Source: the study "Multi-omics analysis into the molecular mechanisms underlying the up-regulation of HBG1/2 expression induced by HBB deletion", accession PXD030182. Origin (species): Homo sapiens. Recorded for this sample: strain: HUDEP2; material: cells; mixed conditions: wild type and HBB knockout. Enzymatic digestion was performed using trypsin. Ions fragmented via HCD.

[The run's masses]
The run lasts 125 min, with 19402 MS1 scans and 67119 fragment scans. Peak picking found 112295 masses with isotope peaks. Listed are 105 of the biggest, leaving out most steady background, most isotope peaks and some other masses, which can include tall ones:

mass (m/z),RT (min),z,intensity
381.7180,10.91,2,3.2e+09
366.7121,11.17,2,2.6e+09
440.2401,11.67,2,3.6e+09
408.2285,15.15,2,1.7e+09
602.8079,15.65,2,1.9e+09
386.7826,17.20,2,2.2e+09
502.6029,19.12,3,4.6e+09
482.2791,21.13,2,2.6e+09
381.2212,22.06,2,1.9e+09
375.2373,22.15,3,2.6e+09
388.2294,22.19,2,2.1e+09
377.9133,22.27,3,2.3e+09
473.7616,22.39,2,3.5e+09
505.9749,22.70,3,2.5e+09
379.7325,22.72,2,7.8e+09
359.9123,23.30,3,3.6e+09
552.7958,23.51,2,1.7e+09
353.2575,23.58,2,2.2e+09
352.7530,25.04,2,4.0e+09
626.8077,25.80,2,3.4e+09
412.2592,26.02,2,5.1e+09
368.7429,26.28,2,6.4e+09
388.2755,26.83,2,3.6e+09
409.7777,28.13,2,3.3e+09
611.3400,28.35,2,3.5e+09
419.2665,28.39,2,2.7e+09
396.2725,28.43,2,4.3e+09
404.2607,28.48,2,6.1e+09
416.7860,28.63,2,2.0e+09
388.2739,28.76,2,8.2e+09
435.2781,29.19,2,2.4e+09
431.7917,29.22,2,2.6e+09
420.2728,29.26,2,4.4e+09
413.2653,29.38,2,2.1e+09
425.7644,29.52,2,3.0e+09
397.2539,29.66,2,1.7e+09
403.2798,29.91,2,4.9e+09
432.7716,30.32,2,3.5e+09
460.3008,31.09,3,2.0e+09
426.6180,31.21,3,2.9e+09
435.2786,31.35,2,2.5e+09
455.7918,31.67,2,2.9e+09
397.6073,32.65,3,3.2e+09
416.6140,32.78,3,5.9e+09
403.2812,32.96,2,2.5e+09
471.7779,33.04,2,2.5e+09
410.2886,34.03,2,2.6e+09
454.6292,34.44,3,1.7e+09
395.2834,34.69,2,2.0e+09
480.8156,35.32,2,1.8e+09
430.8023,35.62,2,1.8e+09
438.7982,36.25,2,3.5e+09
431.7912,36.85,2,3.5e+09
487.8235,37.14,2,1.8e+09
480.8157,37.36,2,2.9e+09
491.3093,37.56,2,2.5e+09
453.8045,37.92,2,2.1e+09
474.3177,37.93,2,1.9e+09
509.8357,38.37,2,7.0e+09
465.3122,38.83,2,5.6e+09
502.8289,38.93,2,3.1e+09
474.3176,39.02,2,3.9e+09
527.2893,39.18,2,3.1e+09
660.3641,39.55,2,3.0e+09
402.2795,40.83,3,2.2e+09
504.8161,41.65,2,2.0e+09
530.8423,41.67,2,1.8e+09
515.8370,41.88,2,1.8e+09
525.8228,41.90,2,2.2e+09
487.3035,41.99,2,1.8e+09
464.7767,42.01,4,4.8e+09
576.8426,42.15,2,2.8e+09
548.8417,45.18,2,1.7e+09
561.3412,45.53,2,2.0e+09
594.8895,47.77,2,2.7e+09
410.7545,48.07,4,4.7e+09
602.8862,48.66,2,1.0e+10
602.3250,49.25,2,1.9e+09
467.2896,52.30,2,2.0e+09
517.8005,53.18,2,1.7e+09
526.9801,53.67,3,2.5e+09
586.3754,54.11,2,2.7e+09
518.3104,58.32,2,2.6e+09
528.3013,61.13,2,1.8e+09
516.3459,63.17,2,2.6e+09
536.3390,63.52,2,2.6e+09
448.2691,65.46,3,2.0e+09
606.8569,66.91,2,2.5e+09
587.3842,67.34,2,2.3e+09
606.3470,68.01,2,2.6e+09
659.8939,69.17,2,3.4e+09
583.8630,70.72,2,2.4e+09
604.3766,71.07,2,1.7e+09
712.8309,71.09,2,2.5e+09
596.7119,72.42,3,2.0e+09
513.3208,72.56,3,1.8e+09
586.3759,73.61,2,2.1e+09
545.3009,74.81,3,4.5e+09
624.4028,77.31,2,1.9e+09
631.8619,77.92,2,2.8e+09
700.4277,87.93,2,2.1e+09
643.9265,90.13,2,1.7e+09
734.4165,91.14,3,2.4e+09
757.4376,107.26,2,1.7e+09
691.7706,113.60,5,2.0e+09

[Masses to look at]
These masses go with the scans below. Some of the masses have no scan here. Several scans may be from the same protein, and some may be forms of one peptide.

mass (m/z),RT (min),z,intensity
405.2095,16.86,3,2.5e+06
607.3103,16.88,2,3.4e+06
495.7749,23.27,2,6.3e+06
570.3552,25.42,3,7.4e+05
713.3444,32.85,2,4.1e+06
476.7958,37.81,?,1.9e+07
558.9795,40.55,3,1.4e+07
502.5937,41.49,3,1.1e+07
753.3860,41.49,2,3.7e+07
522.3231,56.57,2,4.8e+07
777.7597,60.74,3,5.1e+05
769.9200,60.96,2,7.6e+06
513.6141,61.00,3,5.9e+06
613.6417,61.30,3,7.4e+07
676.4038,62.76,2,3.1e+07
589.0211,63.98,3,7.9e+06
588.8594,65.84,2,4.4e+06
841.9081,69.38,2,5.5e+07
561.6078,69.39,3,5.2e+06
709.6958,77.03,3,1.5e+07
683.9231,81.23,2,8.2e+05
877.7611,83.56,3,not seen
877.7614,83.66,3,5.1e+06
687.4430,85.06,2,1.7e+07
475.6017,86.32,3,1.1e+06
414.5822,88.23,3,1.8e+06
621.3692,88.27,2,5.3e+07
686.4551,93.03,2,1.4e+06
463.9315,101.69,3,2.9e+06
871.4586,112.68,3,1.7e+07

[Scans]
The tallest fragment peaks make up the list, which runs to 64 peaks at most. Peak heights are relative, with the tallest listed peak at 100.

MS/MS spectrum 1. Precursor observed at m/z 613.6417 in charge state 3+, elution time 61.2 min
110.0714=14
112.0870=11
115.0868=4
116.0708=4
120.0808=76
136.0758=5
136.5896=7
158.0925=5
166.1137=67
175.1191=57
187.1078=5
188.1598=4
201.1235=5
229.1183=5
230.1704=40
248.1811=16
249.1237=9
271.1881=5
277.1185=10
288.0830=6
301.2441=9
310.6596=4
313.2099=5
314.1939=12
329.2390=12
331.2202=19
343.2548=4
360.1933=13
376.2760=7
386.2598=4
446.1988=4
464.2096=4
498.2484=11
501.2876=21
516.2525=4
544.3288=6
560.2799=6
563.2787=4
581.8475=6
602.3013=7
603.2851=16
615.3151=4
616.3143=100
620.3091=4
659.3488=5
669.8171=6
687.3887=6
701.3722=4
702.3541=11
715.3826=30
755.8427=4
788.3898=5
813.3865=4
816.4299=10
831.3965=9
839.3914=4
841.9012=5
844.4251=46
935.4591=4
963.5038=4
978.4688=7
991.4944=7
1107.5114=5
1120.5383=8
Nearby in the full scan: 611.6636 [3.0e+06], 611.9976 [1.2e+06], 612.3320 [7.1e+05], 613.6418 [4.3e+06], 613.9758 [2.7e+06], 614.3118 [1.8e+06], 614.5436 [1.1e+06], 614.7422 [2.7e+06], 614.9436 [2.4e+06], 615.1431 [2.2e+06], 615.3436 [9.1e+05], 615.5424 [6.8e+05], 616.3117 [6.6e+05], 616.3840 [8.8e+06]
Fragment annotation:
m/z 175.1191: y1
m/z 331.2202: y2
m/z 166.1137: y2²⁺
m/z 620.3091: y5
m/z 310.6596: y5²⁺
m/z 360.1933: y6²⁺
m/z 498.2484: y8²⁺
m/z 669.8171: y11²⁺
m/z 755.8427: y13²⁺
m/z 329.2390: b1
m/z 386.2598: b2
m/z 501.2876: b3
m/z 616.3143: b4
m/z 715.3826: b5
m/z 844.4251: b6
m/z 991.4944: b7
m/z 1120.5383: b8
m/z 158.0925: y1-NH3
m/z 313.2099: y2-H2O
m/z 314.1939: y2-NH3
m/z 516.2525: y4-NH3
m/z 602.3013: y5-H2O
m/z 603.2851: y5-NH3
m/z 701.3722: y6-H2O
m/z 702.3541: y6-NH3
m/z 831.3965: y7-NH3
m/z 978.4688: y8-NH3
m/z 1107.5114: y9-NH3
m/z 301.2441: a1
m/z 687.3887: a5
m/z 816.4299: a6
m/z 963.5038: a7
m/z 187.1078: int VS
m/z 201.1235: int VE-CO
m/z 229.1183: int VE
m/z 249.1237: int EF-CO
m/z 277.1185: int EF
m/z 288.0830: int GDD
m/z 446.1988: int SSDR
m/z 112.0870: imm(R-NH3)
m/z 120.0808: imm(F)
m/z 230.1704: intact tag
Proposed peptides:
1) (+229.16)-VGDDVEFEVSSDRR, 0.99
From: Cold shock domain-containing protein E1 (CSDE1, O75534)

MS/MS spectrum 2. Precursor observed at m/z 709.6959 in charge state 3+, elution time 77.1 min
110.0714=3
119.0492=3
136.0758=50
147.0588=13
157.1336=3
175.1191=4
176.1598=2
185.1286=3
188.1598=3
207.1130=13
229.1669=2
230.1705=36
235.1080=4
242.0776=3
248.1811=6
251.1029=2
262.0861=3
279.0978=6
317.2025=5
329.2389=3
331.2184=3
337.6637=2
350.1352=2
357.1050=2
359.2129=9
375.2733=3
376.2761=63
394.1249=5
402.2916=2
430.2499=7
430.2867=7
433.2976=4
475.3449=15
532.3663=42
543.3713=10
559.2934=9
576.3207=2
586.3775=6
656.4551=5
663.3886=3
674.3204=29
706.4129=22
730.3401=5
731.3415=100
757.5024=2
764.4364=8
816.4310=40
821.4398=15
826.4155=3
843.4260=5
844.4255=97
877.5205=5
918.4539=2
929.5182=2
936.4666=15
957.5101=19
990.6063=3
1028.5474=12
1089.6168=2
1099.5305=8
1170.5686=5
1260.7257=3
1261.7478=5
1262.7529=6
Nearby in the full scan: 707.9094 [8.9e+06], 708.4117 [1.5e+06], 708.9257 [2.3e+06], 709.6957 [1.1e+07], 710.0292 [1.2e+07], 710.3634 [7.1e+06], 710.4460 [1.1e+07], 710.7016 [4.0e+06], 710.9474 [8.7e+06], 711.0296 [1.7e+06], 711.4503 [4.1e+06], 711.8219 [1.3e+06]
Fragment annotation:
m/z 376.2761: y1
m/z 475.3449: y2
m/z 532.3663: y3
m/z 706.4129: y4
m/z 821.4398: y5
m/z 936.4666: y6
m/z 1099.5305: y7
m/z 1170.5686: y8
m/z 359.2129: b1
m/z 430.2499: b2
m/z 559.2934: b3
m/z 674.3204: b4
m/z 731.3415: b5
m/z 844.4255: b6
m/z 957.5101: b7
m/z 1028.5474: b8
m/z 918.4539: y6-H2O
m/z 826.4155: b6-H2O
m/z 331.2184: a1
m/z 816.4310: a6
m/z 929.5182: a7
m/z 157.1336: int IA-CO
m/z 185.1286: int IA
m/z 207.1130: int AY-CO
m/z 235.1080: int AY
m/z 251.1029: int YD-CO
m/z 279.0978: int YD
m/z 350.1352: int AYD
m/z 394.1249: int YDD
m/z 136.0758: imm(Y)
m/z 230.1705: intact tag
Proposed peptides:
1) [+229.1629]-EAEDGIIAYDDC[+71.0371]GVK[+229.1629], 0.90
From: Cold shock domain-containing protein E1 (CSDE1, O75534)

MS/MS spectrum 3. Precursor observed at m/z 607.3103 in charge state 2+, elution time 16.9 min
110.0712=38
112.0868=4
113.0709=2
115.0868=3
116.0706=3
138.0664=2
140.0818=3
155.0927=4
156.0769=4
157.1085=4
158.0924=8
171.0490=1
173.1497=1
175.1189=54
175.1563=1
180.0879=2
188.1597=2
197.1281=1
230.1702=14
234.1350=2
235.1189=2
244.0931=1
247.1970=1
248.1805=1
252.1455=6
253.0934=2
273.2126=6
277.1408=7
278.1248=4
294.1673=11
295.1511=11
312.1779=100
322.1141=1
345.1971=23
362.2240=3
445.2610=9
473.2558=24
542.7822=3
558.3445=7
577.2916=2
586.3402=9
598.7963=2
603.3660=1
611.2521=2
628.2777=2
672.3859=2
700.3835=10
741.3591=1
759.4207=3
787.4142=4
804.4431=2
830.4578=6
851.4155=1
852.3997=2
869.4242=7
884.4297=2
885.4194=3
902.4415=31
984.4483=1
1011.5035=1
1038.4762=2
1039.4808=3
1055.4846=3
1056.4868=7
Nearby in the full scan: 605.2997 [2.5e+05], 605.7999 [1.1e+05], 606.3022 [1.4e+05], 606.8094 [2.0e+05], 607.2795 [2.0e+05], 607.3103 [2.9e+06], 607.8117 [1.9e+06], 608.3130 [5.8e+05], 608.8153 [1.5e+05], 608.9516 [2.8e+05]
Fragment annotation:
m/z 175.1189: y1
m/z 312.1779: y2
m/z 628.2777: y5
m/z 741.3591: y6
m/z 869.4242: y7
m/z 345.1971: b1
m/z 473.2558: b2
m/z 586.3402: b3
m/z 700.3835: b4
m/z 787.4142: b5
m/z 902.4415: b6
m/z 157.1085: y1-H2O
m/z 158.0924: y1-NH3
m/z 294.1673: y2-H2O
m/z 295.1511: y2-NH3
m/z 611.2521: y5-NH3
m/z 851.4155: y7-H2O
m/z 852.3997: y7-NH3
m/z 884.4297: b6-H2O
m/z 885.4194: b6-NH3
m/z 445.2610: a2
m/z 558.3445: a3
m/z 672.3859: a4
m/z 759.4207: a5
m/z 598.7963: p-NH3²⁺
m/z 253.0934: int DH
m/z 110.0712: imm(H)
m/z 112.0868: imm(R-NH3)
m/z 230.1702: intact tag
Proposed peptides:
1) (+229.16)-DQINSDHR, 0.99
From: Splicing factor 3A subunit 3 (SF3A3, Q12874)

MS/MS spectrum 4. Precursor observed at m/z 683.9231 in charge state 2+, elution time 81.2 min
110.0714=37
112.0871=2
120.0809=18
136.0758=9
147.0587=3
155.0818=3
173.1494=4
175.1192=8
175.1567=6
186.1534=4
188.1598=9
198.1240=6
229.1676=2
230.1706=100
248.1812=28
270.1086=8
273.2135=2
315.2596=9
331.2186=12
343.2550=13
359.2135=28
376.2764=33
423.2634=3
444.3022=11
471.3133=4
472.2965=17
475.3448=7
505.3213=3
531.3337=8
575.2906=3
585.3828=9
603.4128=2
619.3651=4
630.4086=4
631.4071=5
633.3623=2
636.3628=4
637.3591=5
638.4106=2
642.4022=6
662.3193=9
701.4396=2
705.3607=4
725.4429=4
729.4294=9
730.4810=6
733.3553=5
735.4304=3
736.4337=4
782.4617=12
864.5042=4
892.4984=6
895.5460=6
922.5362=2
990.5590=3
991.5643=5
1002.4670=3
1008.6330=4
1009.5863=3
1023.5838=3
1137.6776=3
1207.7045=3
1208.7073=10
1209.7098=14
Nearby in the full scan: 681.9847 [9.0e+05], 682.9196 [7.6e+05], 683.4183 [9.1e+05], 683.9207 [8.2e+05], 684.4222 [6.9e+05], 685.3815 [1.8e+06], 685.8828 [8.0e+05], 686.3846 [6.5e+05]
Fragment annotation:
m/z 376.2764: y1
m/z 475.3448: y2
m/z 638.4106: y3
m/z 725.4429: y4
m/z 782.4617: y5
m/z 895.5460: y6
m/z 1008.6330: y7
m/z 359.2135: b1
m/z 472.2965: b2
m/z 585.3828: b3
m/z 642.4022: b4
m/z 729.4294: b5
m/z 892.4984: b6
m/z 991.5643: b7
m/z 331.2186: a1
m/z 444.3022: a2
m/z 701.4396: a5
m/z 864.5042: a6
m/z 136.0758: imm(Y)
m/z 230.1706: intact tag
Proposed peptides:
1) (+229.16)-ELLGSYVK(+229.16), 0.99
From: Serine/threonine-protein kinase PDIK1L (PDIK1L, Q8N165)

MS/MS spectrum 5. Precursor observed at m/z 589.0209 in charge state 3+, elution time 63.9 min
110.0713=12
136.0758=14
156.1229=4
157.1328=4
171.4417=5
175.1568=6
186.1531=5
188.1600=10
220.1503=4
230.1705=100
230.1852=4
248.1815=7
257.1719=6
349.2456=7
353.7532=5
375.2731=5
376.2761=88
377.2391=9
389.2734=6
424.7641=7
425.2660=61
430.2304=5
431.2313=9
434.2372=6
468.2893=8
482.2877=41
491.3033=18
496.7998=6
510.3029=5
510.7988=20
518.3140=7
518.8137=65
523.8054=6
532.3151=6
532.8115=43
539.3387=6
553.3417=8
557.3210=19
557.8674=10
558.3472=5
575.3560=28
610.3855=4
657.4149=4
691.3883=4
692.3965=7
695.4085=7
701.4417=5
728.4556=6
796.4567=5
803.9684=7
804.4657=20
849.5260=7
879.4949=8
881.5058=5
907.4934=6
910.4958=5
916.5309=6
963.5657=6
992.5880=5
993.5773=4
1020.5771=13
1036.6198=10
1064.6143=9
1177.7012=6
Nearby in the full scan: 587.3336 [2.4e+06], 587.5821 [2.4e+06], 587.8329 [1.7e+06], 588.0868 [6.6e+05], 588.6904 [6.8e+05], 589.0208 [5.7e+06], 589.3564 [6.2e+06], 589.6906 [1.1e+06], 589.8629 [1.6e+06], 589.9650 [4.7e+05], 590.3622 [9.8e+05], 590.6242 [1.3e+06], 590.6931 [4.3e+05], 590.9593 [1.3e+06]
Fragment annotation:
m/z 376.2761: y1
m/z 491.3033: y2
m/z 701.4417: y4
m/z 916.5309: y6
m/z 377.2391: b1
m/z 849.5260: b3
m/z 425.2660: b3²⁺
m/z 963.5657: b4
m/z 482.2877: b4²⁺
m/z 1064.6143: b5
m/z 532.8115: b5²⁺
m/z 1177.7012: b6
m/z 523.8054: b5-H2O²⁺
m/z 349.2456: a1
m/z 1036.6198: a5
m/z 230.1705: intact tag
Proposed peptides:
1) (+229.16)-FK(+229.16)DNTIPDK(+229.16), 0.99
From: M-phase inducer phosphatase 3 (CDC25C, P30307)

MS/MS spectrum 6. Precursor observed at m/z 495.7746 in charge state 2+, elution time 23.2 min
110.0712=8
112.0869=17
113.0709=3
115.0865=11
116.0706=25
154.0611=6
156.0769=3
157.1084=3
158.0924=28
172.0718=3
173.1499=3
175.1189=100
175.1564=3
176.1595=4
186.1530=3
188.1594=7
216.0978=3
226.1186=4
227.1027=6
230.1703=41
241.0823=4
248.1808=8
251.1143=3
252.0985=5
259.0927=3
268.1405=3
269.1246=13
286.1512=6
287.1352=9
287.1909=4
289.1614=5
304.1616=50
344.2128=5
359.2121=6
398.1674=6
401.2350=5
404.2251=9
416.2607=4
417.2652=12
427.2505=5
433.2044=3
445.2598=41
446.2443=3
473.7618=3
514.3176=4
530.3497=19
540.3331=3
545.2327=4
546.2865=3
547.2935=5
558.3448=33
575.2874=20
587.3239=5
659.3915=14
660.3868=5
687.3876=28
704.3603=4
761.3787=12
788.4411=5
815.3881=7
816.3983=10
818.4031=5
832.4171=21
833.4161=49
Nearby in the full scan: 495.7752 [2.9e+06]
Fragment annotation:
m/z 175.1189: y1
m/z 304.1616: y2
m/z 433.2044: y3
m/z 546.2865: y4
m/z 704.3603: y6
m/z 287.1909: b1
m/z 344.2128: b2
m/z 445.2598: b3
m/z 558.3448: b4
m/z 687.3876: b5
m/z 157.1084: y1-H2O
m/z 158.0924: y1-NH3
m/z 286.1512: y2-H2O
m/z 287.1352: y2-NH3
m/z 427.2505: b3-H2O
m/z 540.3331: b4-H2O
m/z 417.2652: a3
m/z 530.3497: a4
m/z 659.3915: a5
m/z 241.0823: int EE-H2O
m/z 259.0927: int EE
m/z 112.0869: imm(R-NH3)
m/z 230.1703: intact tag
Proposed peptides:
1) (+229.16)-GGTLEER, 0.99
From: Splicing factor 3A subunit 3 (SF3A3, Q12874)

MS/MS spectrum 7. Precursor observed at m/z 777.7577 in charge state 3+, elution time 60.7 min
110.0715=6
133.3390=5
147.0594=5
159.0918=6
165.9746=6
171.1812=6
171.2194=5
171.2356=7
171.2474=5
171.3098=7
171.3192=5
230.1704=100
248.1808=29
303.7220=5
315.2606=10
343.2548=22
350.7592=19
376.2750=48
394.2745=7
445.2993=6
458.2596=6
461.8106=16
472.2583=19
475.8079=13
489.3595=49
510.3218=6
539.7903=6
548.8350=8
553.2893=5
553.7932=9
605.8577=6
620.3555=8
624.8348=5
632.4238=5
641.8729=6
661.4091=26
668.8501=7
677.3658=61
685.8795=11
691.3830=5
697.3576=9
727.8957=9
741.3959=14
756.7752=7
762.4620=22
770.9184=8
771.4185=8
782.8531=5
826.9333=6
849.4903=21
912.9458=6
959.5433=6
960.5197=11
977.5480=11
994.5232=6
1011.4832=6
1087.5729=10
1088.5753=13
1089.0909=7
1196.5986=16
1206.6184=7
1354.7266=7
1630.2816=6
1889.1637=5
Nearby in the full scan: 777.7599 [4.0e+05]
Fragment annotation:
m/z 376.2750: y1
m/z 489.3595: y2
m/z 661.4091: y4
m/z 762.4620: y5
m/z 849.4903: y6
m/z 977.5480: y7
m/z 1206.6184: y9
m/z 343.2548: b1
m/z 350.7592: b2²⁺
m/z 394.2745: b3²⁺
m/z 475.8079: b4²⁺
m/z 677.3658: b7²⁺
m/z 741.3959: b8²⁺
m/z 959.5433: y7-H2O
m/z 960.5197: y7-NH3
m/z 668.8501: b7-NH3²⁺
m/z 912.9458: b12-NH3²⁺
m/z 315.2606: a1
m/z 771.4185: p-H2O³⁺
m/z 445.2993: int K[+229.1629]S
m/z 230.1704: intact tag
Proposed peptides:
1) [+229.1629]-LK[+229.1629]SYC[+71.0371]NDQSTGDIK[+229.1629] with an M+1 precursor, 0.90
From: Hypoxanthine-guanine phosphoribosyltransferase (HPRT1, P00492)

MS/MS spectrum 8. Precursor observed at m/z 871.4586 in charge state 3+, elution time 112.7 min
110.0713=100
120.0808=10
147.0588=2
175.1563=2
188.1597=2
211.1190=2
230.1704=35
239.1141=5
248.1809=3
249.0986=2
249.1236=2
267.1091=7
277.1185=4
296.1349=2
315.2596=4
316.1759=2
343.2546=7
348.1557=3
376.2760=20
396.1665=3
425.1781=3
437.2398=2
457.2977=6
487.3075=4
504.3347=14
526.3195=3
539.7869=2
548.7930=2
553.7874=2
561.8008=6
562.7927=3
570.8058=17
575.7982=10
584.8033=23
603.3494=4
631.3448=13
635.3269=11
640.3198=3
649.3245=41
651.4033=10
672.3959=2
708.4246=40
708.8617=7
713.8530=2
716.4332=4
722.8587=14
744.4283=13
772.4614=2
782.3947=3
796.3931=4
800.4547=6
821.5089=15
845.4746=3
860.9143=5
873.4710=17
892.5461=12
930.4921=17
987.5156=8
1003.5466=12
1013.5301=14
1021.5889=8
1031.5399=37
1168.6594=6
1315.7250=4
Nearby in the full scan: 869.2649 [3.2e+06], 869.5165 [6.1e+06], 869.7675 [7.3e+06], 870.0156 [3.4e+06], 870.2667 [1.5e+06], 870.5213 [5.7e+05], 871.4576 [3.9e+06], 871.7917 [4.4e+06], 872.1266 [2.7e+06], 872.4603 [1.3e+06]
Fragment annotation:
m/z 376.2760: y1
m/z 504.3347: y2
m/z 651.4033: y3
m/z 708.4246: y4
m/z 821.5089: y5
m/z 892.5461: y6
m/z 1021.5889: y7
m/z 1168.6594: y8
m/z 1315.7250: y9
m/z 343.2546: b1
m/z 457.2977: b2
m/z 631.3448: b3
m/z 744.4283: b4
m/z 873.4710: b5
m/z 930.4921: b6
m/z 1031.5399: b7
m/z 584.8033: b8²⁺
m/z 649.3245: b9²⁺
m/z 722.8587: b10²⁺
m/z 796.3931: b11²⁺
m/z 860.9143: b12²⁺
m/z 487.3075: y2-NH3
m/z 1013.5301: b7-H2O
m/z 575.7982: b8-H2O²⁺
m/z 640.3198: b9-H2O²⁺
m/z 713.8530: b10-H2O²⁺
m/z 315.2596: a1
m/z 603.3494: a3
m/z 716.4332: a4
m/z 845.4746: a5
m/z 1003.5466: a7
m/z 211.1190: int TH-CO
m/z 239.1141: int TH
m/z 249.0986: int HE-H2O
m/z 249.1236: int EF-CO
m/z 267.1091: int HE
m/z 277.1185: int EF
m/z 296.1349: int GTH
m/z 348.1557: int FEA
m/z 425.1781: int EGTH
m/z 110.0713: imm(H)
m/z 120.0808: imm(F)
m/z 230.1704: intact tag
Proposed peptides:
1) [+229.1629]-INC[+71.0371]LEGTHEFFEAIGFQK[+229.1629], 0.90
From: UBX domain-containing protein 6 (UBXN6, Q9BZV1)

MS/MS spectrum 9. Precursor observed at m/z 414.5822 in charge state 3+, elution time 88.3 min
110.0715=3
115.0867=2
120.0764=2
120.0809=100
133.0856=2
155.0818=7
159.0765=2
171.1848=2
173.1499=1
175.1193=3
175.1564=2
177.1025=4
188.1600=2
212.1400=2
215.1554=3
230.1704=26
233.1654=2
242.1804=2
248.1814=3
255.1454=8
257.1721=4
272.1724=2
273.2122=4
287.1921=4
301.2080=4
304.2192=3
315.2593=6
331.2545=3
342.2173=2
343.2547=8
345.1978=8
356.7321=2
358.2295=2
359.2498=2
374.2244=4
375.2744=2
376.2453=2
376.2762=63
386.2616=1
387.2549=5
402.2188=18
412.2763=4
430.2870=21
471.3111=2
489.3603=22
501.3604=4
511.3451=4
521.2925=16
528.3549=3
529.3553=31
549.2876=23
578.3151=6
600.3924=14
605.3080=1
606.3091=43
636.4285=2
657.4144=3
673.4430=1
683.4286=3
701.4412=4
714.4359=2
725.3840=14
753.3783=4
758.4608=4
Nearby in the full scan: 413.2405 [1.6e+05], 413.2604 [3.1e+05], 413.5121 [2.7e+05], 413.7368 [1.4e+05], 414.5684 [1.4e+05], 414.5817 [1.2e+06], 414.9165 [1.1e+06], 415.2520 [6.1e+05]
Fragment annotation:
m/z 376.2762: y1
m/z 489.3603: y2
m/z 636.4285: y3
m/z 345.1978: b1
m/z 402.2188: b2
m/z 549.2876: b3
m/z 606.3091: b4
m/z 753.3783: b5
m/z 359.2498: y1-NH3
m/z 374.2244: a2
m/z 521.2925: a3
m/z 578.3151: a4
m/z 725.3840: a5
m/z 120.0809: imm(F)
m/z 230.1704: intact tag
Proposed peptides:
1) (+229.16)-DGFGFIK(+229.16), 0.98
From: Cold shock domain-containing protein E1 (CSDE1, O75534)

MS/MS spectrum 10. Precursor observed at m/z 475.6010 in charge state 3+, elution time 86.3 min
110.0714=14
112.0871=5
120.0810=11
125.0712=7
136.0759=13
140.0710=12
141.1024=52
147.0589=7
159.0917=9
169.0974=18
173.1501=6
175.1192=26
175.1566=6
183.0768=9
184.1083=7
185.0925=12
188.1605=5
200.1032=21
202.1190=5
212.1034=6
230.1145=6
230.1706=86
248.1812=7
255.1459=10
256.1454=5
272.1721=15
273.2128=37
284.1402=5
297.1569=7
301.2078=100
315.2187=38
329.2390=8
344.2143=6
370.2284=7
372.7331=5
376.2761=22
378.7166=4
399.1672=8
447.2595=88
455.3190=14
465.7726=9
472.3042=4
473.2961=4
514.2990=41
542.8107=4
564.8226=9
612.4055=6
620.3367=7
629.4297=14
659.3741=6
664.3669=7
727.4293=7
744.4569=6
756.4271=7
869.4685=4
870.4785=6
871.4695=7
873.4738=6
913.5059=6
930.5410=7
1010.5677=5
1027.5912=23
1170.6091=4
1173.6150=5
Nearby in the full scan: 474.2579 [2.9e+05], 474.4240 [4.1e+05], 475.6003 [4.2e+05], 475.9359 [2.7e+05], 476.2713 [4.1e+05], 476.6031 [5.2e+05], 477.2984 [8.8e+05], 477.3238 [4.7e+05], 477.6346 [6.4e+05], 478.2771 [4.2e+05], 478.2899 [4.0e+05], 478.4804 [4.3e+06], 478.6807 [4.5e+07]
Fragment annotation: none made
Proposed peptides: unassigned

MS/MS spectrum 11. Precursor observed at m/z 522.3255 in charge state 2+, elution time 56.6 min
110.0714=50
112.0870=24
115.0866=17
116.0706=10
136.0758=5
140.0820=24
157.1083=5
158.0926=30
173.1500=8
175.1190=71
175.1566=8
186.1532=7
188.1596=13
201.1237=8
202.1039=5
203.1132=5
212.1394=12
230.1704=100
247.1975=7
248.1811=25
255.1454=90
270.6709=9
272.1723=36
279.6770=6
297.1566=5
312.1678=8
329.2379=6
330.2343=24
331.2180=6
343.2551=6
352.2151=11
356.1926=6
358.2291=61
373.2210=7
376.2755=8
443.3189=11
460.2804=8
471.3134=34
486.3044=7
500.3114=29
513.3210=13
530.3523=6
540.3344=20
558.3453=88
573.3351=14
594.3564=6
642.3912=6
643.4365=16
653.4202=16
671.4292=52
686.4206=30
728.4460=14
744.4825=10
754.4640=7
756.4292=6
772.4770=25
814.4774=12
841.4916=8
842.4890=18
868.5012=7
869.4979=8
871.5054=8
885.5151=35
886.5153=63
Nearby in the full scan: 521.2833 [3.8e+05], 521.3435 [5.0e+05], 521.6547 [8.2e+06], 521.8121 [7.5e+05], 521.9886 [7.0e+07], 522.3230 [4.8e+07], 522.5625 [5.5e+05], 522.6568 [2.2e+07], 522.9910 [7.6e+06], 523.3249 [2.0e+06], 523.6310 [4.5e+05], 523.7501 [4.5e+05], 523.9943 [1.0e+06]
Fragment annotation:
m/z 175.1190: y1
m/z 272.1723: y2
m/z 373.2210: y3
m/z 486.3044: y4
m/z 573.3351: y5
m/z 686.4206: y6
m/z 358.2291: b1
m/z 471.3134: b2
m/z 558.3453: b3
m/z 671.4292: b4
m/z 772.4770: b5
m/z 157.1083: y1-H2O
m/z 158.0926: y1-NH3
m/z 255.1454: y2-NH3
m/z 356.1926: y3-NH3
m/z 540.3344: b3-H2O
m/z 653.4202: b4-H2O
m/z 754.4640: b5-H2O
m/z 330.2343: a1
m/z 443.3189: a2
m/z 530.3523: a3
m/z 643.4365: a4
m/z 744.4825: a5
m/z 513.3210: p-H2O²⁺
m/z 201.1237: int LS
m/z 112.0870: imm(R-NH3)
m/z 230.1704: intact tag
Proposed peptides:
1) (+229.16)-QLSLTPR, 0.99
From: Large ribosomal subunit protein mL39 (MRPL39, Q9NYK5)

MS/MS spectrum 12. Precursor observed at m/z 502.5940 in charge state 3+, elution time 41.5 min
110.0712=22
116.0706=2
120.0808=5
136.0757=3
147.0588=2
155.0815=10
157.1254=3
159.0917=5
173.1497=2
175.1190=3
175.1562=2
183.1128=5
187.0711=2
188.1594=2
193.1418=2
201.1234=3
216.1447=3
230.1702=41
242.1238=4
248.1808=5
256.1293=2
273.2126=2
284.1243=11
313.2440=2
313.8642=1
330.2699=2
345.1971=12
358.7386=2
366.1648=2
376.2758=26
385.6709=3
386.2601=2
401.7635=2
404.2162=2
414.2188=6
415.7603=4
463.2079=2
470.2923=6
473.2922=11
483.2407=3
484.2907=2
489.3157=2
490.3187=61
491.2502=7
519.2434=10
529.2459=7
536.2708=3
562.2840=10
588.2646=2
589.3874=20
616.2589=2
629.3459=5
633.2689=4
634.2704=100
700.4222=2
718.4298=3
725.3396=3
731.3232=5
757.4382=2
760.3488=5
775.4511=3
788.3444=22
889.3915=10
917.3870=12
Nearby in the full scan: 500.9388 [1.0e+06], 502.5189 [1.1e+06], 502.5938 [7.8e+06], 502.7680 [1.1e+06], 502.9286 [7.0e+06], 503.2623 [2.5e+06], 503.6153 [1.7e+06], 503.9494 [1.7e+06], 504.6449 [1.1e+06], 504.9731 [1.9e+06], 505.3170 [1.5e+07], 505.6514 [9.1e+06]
Fragment annotation:
m/z 376.2758: y1
m/z 490.3187: y2
m/z 589.3874: y3
m/z 718.4298: y4
m/z 775.4511: y5
m/z 345.1971: b1
m/z 519.2434: b2
m/z 634.2704: b3
m/z 731.3232: b4
m/z 788.3444: b5
m/z 917.3870: b6
m/z 473.2922: y2-NH3
m/z 700.4222: y4-H2O
m/z 757.4382: y5-H2O
m/z 616.2589: b3-H2O
m/z 491.2502: a2
m/z 760.3488: a5
m/z 889.3915: a6
m/z 155.0815: int PG
m/z 187.0711: int GE
m/z 284.1243: int PGE
m/z 230.1702: intact tag
Proposed peptides:
1) [+229.1629]-DC[+71.0371]DPGEVNK[+229.1629], 0.90
From: Large ribosomal subunit protein mL39 (MRPL39, Q9NYK5)

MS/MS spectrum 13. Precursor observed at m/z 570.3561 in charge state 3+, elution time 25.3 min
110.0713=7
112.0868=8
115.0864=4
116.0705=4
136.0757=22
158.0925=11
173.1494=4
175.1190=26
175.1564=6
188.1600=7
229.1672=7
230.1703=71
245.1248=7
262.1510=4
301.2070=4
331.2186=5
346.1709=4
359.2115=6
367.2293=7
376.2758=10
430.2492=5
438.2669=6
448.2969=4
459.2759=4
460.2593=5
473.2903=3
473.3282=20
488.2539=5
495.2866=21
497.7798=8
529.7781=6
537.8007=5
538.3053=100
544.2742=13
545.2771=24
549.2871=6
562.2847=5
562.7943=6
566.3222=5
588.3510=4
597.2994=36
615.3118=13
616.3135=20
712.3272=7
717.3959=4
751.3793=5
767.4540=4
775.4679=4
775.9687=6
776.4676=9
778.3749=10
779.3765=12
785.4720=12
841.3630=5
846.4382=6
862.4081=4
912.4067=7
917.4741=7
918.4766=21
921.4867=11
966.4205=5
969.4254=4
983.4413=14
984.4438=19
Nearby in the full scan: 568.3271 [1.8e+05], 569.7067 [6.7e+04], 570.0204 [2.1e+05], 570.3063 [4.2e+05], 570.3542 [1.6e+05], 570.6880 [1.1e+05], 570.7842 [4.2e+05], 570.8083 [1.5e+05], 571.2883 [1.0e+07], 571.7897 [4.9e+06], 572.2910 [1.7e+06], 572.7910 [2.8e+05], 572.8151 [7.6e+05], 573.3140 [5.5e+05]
Fragment annotation:
m/z 376.2758: y1
m/z 473.3282: y2
m/z 785.4720: y5
m/z 367.2293: b1
m/z 438.2669: b2
m/z 566.3222: b3
m/z 767.4540: y5-H2O
m/z 110.0713: imm(H)
m/z 230.1703: intact tag
Proposed peptides:
1) (+229.16)-HAQK(+229.16)PSQPK(+229.16) with an M+1 precursor, 0.85
From: Probable RNA-binding protein 19 (RBM19, Q9Y4C8)

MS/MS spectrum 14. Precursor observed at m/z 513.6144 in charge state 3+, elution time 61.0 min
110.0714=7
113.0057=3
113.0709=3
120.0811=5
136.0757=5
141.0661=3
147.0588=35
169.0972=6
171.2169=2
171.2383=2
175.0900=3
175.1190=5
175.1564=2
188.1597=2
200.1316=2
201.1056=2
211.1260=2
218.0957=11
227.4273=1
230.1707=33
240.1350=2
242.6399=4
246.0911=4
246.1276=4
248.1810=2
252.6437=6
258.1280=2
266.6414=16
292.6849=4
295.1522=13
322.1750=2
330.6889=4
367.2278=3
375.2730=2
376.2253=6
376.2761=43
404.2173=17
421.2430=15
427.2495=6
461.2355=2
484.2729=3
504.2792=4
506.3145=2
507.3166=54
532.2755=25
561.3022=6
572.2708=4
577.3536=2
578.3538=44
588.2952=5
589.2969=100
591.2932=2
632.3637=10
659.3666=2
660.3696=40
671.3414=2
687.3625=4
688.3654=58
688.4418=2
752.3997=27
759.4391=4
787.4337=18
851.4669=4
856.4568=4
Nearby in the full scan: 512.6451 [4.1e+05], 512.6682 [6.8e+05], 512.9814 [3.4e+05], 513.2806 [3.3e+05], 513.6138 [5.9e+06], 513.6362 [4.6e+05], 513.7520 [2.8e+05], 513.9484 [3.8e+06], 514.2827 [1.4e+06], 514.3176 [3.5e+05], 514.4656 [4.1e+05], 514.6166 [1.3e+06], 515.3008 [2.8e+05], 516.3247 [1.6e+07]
Fragment annotation:
m/z 376.2761: y1
m/z 507.3166: y2
m/z 578.3538: y3
m/z 752.3997: y4
m/z 851.4669: y5
m/z 504.2792: y7²⁺
m/z 404.2173: b1
m/z 532.2755: b2
m/z 589.2969: b3
m/z 688.3654: b4
m/z 787.4337: b5
m/z 572.2708: b3-NH3
m/z 671.3414: b4-NH3
m/z 376.2253: a1
m/z 561.3022: a3
m/z 660.3696: a4
m/z 759.4391: a5
m/z 218.0957: int C[+71.0371]A-CO
m/z 246.0911: int C[+71.0371]A
m/z 230.1707: intact tag
Proposed peptides:
1) [+229.1629]-C[+71.0371]QGVVC[+71.0371]AMK[+229.1629], 0.90
From: Cold shock domain-containing protein E1 (CSDE1, O75534)

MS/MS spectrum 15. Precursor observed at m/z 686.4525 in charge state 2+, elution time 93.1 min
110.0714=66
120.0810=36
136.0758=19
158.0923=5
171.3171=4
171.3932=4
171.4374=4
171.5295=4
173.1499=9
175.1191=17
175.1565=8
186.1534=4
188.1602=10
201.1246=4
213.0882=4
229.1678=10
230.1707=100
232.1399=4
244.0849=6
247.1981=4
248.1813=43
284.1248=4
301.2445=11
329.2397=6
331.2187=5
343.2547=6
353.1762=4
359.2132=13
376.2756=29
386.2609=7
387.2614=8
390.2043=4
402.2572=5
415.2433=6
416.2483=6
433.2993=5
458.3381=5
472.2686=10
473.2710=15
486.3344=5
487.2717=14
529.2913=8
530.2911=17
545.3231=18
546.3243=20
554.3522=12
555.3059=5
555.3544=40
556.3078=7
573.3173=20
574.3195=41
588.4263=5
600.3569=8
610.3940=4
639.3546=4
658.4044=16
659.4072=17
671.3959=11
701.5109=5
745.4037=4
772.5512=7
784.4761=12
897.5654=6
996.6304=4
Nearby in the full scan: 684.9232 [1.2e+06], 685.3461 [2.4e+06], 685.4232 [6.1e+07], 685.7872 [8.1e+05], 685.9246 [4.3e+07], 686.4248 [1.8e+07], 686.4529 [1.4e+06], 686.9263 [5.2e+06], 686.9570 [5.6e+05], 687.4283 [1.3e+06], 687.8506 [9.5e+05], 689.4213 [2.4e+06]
Fragment annotation:
m/z 376.2756: y1
m/z 588.4263: y3
m/z 701.5109: y4
m/z 772.5512: y5
m/z 359.2132: b1
m/z 487.2717: b2
m/z 600.3569: b3
m/z 671.3959: b4
m/z 784.4761: b5
m/z 897.5654: b6
m/z 996.6304: b7
m/z 331.2187: a1
m/z 230.1707: intact tag
Proposed peptides:
1) (+229.16)-EQIALLVK(+229.16), 0.90
From: M-phase inducer phosphatase 3 (CDC25C, P30307)

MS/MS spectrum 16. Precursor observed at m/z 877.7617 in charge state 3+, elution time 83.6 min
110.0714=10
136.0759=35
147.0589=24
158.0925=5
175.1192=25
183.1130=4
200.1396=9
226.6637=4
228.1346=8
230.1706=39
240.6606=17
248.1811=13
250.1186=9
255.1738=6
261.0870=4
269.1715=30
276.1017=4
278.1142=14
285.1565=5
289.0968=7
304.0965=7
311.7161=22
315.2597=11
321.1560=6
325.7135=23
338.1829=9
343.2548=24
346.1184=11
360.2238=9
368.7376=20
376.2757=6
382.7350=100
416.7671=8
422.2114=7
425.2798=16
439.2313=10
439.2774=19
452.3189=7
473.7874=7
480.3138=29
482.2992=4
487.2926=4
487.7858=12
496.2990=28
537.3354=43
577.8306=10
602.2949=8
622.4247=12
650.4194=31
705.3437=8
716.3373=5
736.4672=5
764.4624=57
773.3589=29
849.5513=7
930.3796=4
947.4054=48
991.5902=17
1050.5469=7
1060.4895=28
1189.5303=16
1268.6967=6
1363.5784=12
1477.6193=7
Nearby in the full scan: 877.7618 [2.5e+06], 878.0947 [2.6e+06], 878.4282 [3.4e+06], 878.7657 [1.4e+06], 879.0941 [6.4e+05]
Fragment annotation:
m/z 175.1192: y1
m/z 338.1829: y2
m/z 439.2313: y3
m/z 602.2949: y4
m/z 716.3373: y5
m/z 773.3589: y6
m/z 947.4054: y7
m/z 1060.4895: y8
m/z 1189.5303: y9
m/z 1363.5784: y10
m/z 1477.6193: y11
m/z 343.2548: b1
m/z 480.3138: b2
m/z 240.6606: b2²⁺
m/z 537.3354: b3
m/z 269.1715: b3²⁺
m/z 650.4194: b4
m/z 325.7135: b4²⁺
m/z 764.4624: b5
m/z 382.7350: b5²⁺
m/z 439.2774: b6²⁺
m/z 991.5902: b7
m/z 496.2990: b7²⁺
m/z 577.8306: b8²⁺
m/z 1268.6967: b9
m/z 158.0925: y1-NH3
m/z 321.1560: y2-NH3
m/z 930.3796: y7-NH3
m/z 487.2926: b7-H2O²⁺
m/z 487.7858: b7-NH3²⁺
m/z 315.2597: a1
m/z 452.3189: a2
m/z 622.4247: a4
m/z 736.4672: a5
m/z 200.1396: int LN-CO
m/z 228.1346: int LN
m/z 250.1186: int NY-CO
m/z 276.1017: int C[+71.0371]E-CO
m/z 278.1142: int NY
m/z 285.1565: int GLN
m/z 289.0968: int NC[+71.0371]
m/z 304.0965: int C[+71.0371]E
m/z 346.1184: int C[+71.0371]GN
m/z 110.0714: imm(H)
m/z 136.0759: imm(Y)
m/z 230.1706: intact tag
Proposed peptides:
1) [+229.1629]-LHGLNINYNC[+71.0371]EIC[+71.0371]GNYTYR, 0.90
From: Splicing factor 3A subunit 3 (SF3A3, Q12874)

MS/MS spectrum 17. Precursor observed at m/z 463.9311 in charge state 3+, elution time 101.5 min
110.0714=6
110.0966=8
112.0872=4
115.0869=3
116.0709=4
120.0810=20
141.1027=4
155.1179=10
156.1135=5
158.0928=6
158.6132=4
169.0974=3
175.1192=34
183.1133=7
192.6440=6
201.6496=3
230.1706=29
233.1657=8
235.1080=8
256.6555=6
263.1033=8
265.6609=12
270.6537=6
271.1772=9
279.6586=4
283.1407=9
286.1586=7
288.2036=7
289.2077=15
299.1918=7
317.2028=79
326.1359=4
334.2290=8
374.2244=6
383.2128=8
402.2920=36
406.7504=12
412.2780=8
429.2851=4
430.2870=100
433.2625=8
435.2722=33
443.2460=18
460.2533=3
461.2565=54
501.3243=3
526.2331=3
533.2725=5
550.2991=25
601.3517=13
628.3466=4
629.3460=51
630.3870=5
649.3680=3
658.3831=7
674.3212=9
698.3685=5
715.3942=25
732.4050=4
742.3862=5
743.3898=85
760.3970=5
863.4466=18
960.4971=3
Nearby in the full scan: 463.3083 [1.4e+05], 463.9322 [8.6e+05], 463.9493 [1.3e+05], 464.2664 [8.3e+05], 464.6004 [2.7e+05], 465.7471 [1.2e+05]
Fragment annotation:
m/z 175.1192: y1
m/z 288.2036: y2
m/z 435.2722: y3
m/z 550.2991: y4
m/z 649.3680: y5
m/z 732.4050: y6
m/z 863.4466: y7
m/z 960.4971: y8
m/z 317.2028: b1
m/z 430.2870: b2
m/z 658.3831: b4
m/z 158.0928: y1-NH3
m/z 271.1772: y2-NH3
m/z 533.2725: y4-NH3
m/z 412.2780: b2-H2O
m/z 289.2077: a1
m/z 402.2920: a2
m/z 630.3870: a4
m/z 155.1179: int T(-18.01)V-CO
m/z 183.1133: int T(-18.01)V
m/z 235.1080: int DF-CO
m/z 263.1033: int DF
m/z 526.2331: int PMT(-18.01)VD
m/z 112.0872: imm(R-NH3)
m/z 120.0810: imm(F)
m/z 230.1706: intact tag
Proposed peptides:
1) (+229.16)-SIPMT(-18.01)VDFIR, 0.90
From: Hypoxanthine-guanine phosphoribosyltransferase (HPRT1, P00492)

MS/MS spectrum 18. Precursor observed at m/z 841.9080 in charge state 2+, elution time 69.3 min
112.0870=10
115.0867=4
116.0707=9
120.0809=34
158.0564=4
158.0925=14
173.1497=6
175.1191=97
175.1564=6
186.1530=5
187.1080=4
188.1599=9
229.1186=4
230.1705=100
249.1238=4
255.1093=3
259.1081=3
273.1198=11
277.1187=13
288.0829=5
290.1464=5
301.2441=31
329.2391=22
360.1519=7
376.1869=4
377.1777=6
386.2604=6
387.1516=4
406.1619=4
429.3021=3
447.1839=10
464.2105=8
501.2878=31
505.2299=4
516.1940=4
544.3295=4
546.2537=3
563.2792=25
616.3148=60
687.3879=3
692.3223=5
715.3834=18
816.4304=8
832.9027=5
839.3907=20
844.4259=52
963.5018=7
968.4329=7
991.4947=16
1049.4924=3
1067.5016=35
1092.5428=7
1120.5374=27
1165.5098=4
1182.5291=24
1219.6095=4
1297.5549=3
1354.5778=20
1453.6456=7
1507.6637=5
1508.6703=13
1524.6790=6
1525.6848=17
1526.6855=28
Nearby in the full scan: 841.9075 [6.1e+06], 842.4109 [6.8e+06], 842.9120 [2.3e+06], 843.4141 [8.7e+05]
Relative to scan 1, this peptide measures about 156.10 Da lighter. Recurring here: scan 1's b2, b3, b4, b5, b6, b7, b8 and y1. Moved by the same mass: scan 1's y5 to 464.2105 (y4 here).
Fragment annotation:
m/z 175.1191: y1
m/z 290.1464: y2
m/z 377.1777: y3
m/z 464.2105: y4
m/z 563.2792: y5
m/z 692.3223: y6
m/z 839.3907: y7
m/z 968.4329: y8
m/z 1067.5016: y9
m/z 1182.5291: y10
m/z 1297.5549: y11
m/z 1354.5778: y12
m/z 329.2391: b1
m/z 386.2604: b2
m/z 501.2878: b3
m/z 616.3148: b4
m/z 715.3834: b5
m/z 844.4259: b6
m/z 991.4947: b7
m/z 1120.5374: b8
m/z 1219.6095: b9
m/z 158.0925: y1-NH3
m/z 273.1198: y2-NH3
m/z 360.1519: y3-NH3
m/z 447.1839: y4-NH3
m/z 546.2537: y5-NH3
m/z 1049.4924: y9-H2O
m/z 1165.5098: y10-NH3
m/z 301.2441: a1
m/z 687.3879: a5
m/z 816.4304: a6
m/z 963.5018: a7
m/z 1092.5428: a8
m/z 832.9027: p-H2O²⁺
m/z 187.1080: int VS
m/z 229.1186: int VE
m/z 249.1238: int EF-CO
m/z 259.1081: int EF-H2O
m/z 277.1187: int EF
m/z 288.0829: int GDD
m/z 376.1869: int VEF
m/z 387.1516: int GDDV
m/z 406.1619: int EFE
m/z 505.2299: int VEFE
m/z 112.0870: imm(R-NH3)
m/z 120.0809: imm(F)
m/z 230.1705: intact tag
Proposed peptides:
1) (+229.16)-VGDDVEFEVSSDR, 0.99
From: Cold shock domain-containing protein E1 (CSDE1, O75534)

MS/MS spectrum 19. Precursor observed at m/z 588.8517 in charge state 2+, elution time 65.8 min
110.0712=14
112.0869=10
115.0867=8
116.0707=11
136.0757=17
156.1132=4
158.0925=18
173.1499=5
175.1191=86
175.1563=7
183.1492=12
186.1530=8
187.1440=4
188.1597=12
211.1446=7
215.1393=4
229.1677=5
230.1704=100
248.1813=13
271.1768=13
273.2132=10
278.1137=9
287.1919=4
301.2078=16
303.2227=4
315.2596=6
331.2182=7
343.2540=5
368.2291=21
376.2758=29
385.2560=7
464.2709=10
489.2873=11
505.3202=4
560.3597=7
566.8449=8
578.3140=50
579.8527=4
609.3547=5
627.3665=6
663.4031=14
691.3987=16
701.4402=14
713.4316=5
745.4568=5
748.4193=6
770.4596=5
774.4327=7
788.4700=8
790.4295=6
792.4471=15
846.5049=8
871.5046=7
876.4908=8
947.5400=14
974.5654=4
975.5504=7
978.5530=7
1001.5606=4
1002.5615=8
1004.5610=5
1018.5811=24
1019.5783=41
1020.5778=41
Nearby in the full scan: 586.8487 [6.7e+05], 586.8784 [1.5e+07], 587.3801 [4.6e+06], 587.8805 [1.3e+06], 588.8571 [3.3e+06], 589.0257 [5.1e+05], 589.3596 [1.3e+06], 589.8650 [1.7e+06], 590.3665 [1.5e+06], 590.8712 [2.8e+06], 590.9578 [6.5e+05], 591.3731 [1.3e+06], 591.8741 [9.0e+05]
Fragment annotation:
m/z 175.1191: y1
m/z 385.2560: y3
m/z 713.4316: y6
m/z 876.4908: y7
m/z 301.2078: b1
m/z 464.2709: b2
m/z 578.3140: b3
m/z 691.3987: b4
m/z 792.4471: b5
m/z 158.0925: y1-NH3
m/z 271.1768: y2-NH3
m/z 368.2291: y3-NH3
m/z 774.4327: b5-H2O
m/z 273.2132: a1
m/z 663.4031: a4
m/z 112.0869: imm(R-NH3)
m/z 136.0757: imm(Y)
m/z 230.1704: intact tag
Proposed peptides:
1) (+229.16)-AYNITPLR, 0.99
From: Cold shock domain-containing protein E1 (CSDE1, O75534)

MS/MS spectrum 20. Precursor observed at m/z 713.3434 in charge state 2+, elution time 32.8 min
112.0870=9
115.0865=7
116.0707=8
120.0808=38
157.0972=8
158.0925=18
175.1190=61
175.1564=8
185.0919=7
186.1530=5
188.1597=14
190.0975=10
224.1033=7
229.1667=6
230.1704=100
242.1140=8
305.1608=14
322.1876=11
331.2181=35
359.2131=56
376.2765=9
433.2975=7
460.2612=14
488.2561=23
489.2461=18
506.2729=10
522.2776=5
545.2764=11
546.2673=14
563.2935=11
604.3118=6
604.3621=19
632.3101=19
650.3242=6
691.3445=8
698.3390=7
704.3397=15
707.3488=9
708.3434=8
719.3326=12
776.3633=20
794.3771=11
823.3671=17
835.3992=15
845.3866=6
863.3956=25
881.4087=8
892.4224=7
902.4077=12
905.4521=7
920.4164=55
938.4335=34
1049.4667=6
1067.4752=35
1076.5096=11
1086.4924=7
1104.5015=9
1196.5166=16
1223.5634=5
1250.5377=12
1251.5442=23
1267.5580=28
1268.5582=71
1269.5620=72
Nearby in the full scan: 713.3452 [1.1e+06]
Fragment annotation:
m/z 175.1190: y1
m/z 322.1876: y2
m/z 506.2729: y4
m/z 563.2935: y5
m/z 650.3242: y6
m/z 707.3488: y7
m/z 794.3771: y8
m/z 881.4087: y9
m/z 938.4335: y10
m/z 1067.4752: y11
m/z 359.2131: b1
m/z 488.2561: b2
m/z 545.2764: b3
m/z 632.3101: b4
m/z 776.3633: b6
m/z 863.3956: b7
m/z 920.4164: b8
m/z 1104.5015: b10
m/z 158.0925: y1-NH3
m/z 305.1608: y2-NH3
m/z 489.2461: y4-NH3
m/z 546.2673: y5-NH3
m/z 1049.4667: y11-H2O
m/z 845.3866: b7-H2O
m/z 902.4077: b8-H2O
m/z 1086.4924: b10-H2O
m/z 331.2181: a1
m/z 460.2612: a2
m/z 604.3118: a4
m/z 835.3992: a7
m/z 892.4224: a8
m/z 1076.5096: a10
m/z 704.3397: p-H2O²⁺
m/z 157.0972: int PS-CO
m/z 185.0919: int PS
m/z 224.1033: int SGP-H2O
m/z 242.1140: int SGP
m/z 112.0870: imm(R-NH3)
m/z 120.0808: imm(F)
m/z 230.1704: intact tag
Proposed peptides:
1) (+229.16)-EEGSSGSGPSFR, 0.99
From: M-phase inducer phosphatase 3 (CDC25C, P30307)
Probable second peptide in the scan: (+229.16)-EYGEDGNGK(+229.16) [z=2] - y1 376.2765, y2 433.2975, b2 522.2776, y4 604.3621, b4 708.3434, b5 823.3671, y7 905.4521

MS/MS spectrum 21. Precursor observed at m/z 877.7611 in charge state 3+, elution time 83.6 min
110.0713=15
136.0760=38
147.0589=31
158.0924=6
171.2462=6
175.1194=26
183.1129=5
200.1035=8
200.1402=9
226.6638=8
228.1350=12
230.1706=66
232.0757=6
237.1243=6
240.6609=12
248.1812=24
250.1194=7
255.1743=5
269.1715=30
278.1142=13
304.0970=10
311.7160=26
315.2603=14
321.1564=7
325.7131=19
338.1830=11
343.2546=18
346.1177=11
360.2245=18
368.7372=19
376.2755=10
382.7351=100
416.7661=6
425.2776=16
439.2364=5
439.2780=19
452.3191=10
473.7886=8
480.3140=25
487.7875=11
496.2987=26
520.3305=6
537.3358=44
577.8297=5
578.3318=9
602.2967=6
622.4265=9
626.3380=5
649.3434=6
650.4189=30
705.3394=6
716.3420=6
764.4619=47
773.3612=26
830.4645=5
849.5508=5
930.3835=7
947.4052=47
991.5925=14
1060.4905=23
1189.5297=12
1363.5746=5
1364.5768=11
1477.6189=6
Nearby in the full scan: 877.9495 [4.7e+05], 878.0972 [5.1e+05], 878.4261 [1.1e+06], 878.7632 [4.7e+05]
The same precursor as scan 16 and at about the same time. The peaks in common include that scan's y4, y5, y6, y7, y8, y9, y10 and y11.
Fragment annotation:
m/z 175.1194: y1
m/z 338.1830: y2
m/z 602.2967: y4
m/z 716.3420: y5
m/z 773.3612: y6
m/z 947.4052: y7
m/z 1060.4905: y8
m/z 1189.5297: y9
m/z 1363.5746: y10
m/z 1477.6189: y11
m/z 343.2546: b1
m/z 480.3140: b2
m/z 240.6609: b2²⁺
m/z 537.3358: b3
m/z 269.1715: b3²⁺
m/z 650.4189: b4
m/z 325.7131: b4²⁺
m/z 764.4619: b5
m/z 382.7351: b5²⁺
m/z 439.2780: b6²⁺
m/z 991.5925: b7
m/z 496.2987: b7²⁺
m/z 577.8297: b8²⁺
m/z 158.0924: y1-NH3
m/z 321.1564: y2-NH3
m/z 930.3835: y7-NH3
m/z 487.7875: b7-NH3²⁺
m/z 626.3380: b9-NH3²⁺
m/z 315.2603: a1
m/z 452.3191: a2
m/z 622.4265: a4
m/z 200.1402: int LN-CO
m/z 228.1350: int LN
m/z 232.0757: int C[+71.0371]G
m/z 250.1194: int NY-CO
m/z 278.1142: int NY
m/z 304.0970: int C[+71.0371]E
m/z 346.1177: int C[+71.0371]GN
m/z 110.0713: imm(H)
m/z 136.0760: imm(Y)
m/z 230.1706: intact tag
Proposed peptides:
1) [+229.1629]-LHGLNINYNC[+71.0371]EIC[+71.0371]GNYTYR, 0.90
From: Splicing factor 3A subunit 3 (SF3A3, Q12874)

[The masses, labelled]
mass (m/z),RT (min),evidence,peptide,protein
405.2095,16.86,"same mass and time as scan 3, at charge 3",(+229.16)-DQINSDHR,SF3A3
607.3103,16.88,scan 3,(+229.16)-DQINSDHR,SF3A3
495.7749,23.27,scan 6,(+229.16)-GGTLEER,SF3A3
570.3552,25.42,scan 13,(+229.16)-HAQK(+229.16)PSQPK(+229.16) with an M+1 precursor,RBM19
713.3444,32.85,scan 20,(+229.16)-EEGSSGSGPSFR,CDC25C
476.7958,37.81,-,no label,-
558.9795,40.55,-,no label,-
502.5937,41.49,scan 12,[+229.1629]-DC[+71.0371]DPGEVNK[+229.1629],MRPL39
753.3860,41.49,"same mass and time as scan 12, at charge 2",[+229.1629]-DC[+71.0371]DPGEVNK[+229.1629],MRPL39
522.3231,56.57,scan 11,(+229.16)-QLSLTPR,MRPL39
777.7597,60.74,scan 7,[+229.1629]-LK[+229.1629]SYC[+71.0371]NDQSTGDIK[+229.1629] with an M+1 precursor,HPRT1
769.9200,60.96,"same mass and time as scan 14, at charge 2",[+229.1629]-C[+71.0371]QGVVC[+71.0371]AMK[+229.1629],CSDE1
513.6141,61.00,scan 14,[+229.1629]-C[+71.0371]QGVVC[+71.0371]AMK[+229.1629],CSDE1
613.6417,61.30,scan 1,(+229.16)-VGDDVEFEVSSDRR,CSDE1
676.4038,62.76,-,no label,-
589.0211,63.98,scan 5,(+229.16)-FK(+229.16)DNTIPDK(+229.16),CDC25C
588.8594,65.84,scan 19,(+229.16)-AYNITPLR,CSDE1
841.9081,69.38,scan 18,(+229.16)-VGDDVEFEVSSDR,CSDE1
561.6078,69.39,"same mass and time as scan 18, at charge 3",(+229.16)-VGDDVEFEVSSDR,CSDE1
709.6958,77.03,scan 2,[+229.1629]-EAEDGIIAYDDC[+71.0371]GVK[+229.1629],CSDE1
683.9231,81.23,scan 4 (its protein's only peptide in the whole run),(+229.16)-ELLGSYVK(+229.16),PDIK1L (rests on one peptide)
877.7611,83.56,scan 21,[+229.1629]-LHGLNINYNC[+71.0371]EIC[+71.0371]GNYTYR,SF3A3
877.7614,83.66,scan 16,[+229.1629]-LHGLNINYNC[+71.0371]EIC[+71.0371]GNYTYR,SF3A3
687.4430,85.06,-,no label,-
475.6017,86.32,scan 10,no label,-
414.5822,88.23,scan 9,(+229.16)-DGFGFIK(+229.16),CSDE1
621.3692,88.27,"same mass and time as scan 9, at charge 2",(+229.16)-DGFGFIK(+229.16),CSDE1
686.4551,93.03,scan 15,(+229.16)-EQIALLVK(+229.16),CDC25C
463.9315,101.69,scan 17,(+229.16)-SIPMT(-18.01)VDFIR,HPRT1
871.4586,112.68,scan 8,[+229.1629]-INC[+71.0371]LEGTHEFFEAIGFQK[+229.1629],UBXN6

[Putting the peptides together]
- Scans 1, 2, 9, 14, 18 and 19: 6 peptides of Cold shock domain-containing protein E1 (CSDE1, O75534). These scans cover residues 65-78, 186-194, 358-364, 453-467 and 667-674 of its 798 residues.
- Scans 3, 6, 16 and 21: 3 peptides of Splicing factor 3A subunit 3 (SF3A3, Q12874). These scans cover residues 35-42, 275-281 and 399-417 of its 501 residues.
- Scans 5, 15 and 20: 3 peptides of M-phase inducer phosphatase 3 (CDC25C, P30307). These scans cover residues 11-22, 232-240 and 462-469 of its 473 residues.
- Scans 7 and 17: 2 peptides of Hypoxanthine-guanine phosphoribosyltransferase (HPRT1, P00492). These scans cover residues 92-115 of its 218 residues.
- Scans 11 and 12: 2 peptides of Large ribosomal subunit protein mL39 (MRPL39, Q9NYK5). These scans cover residues 55-61 and 132-140 of its 338 residues.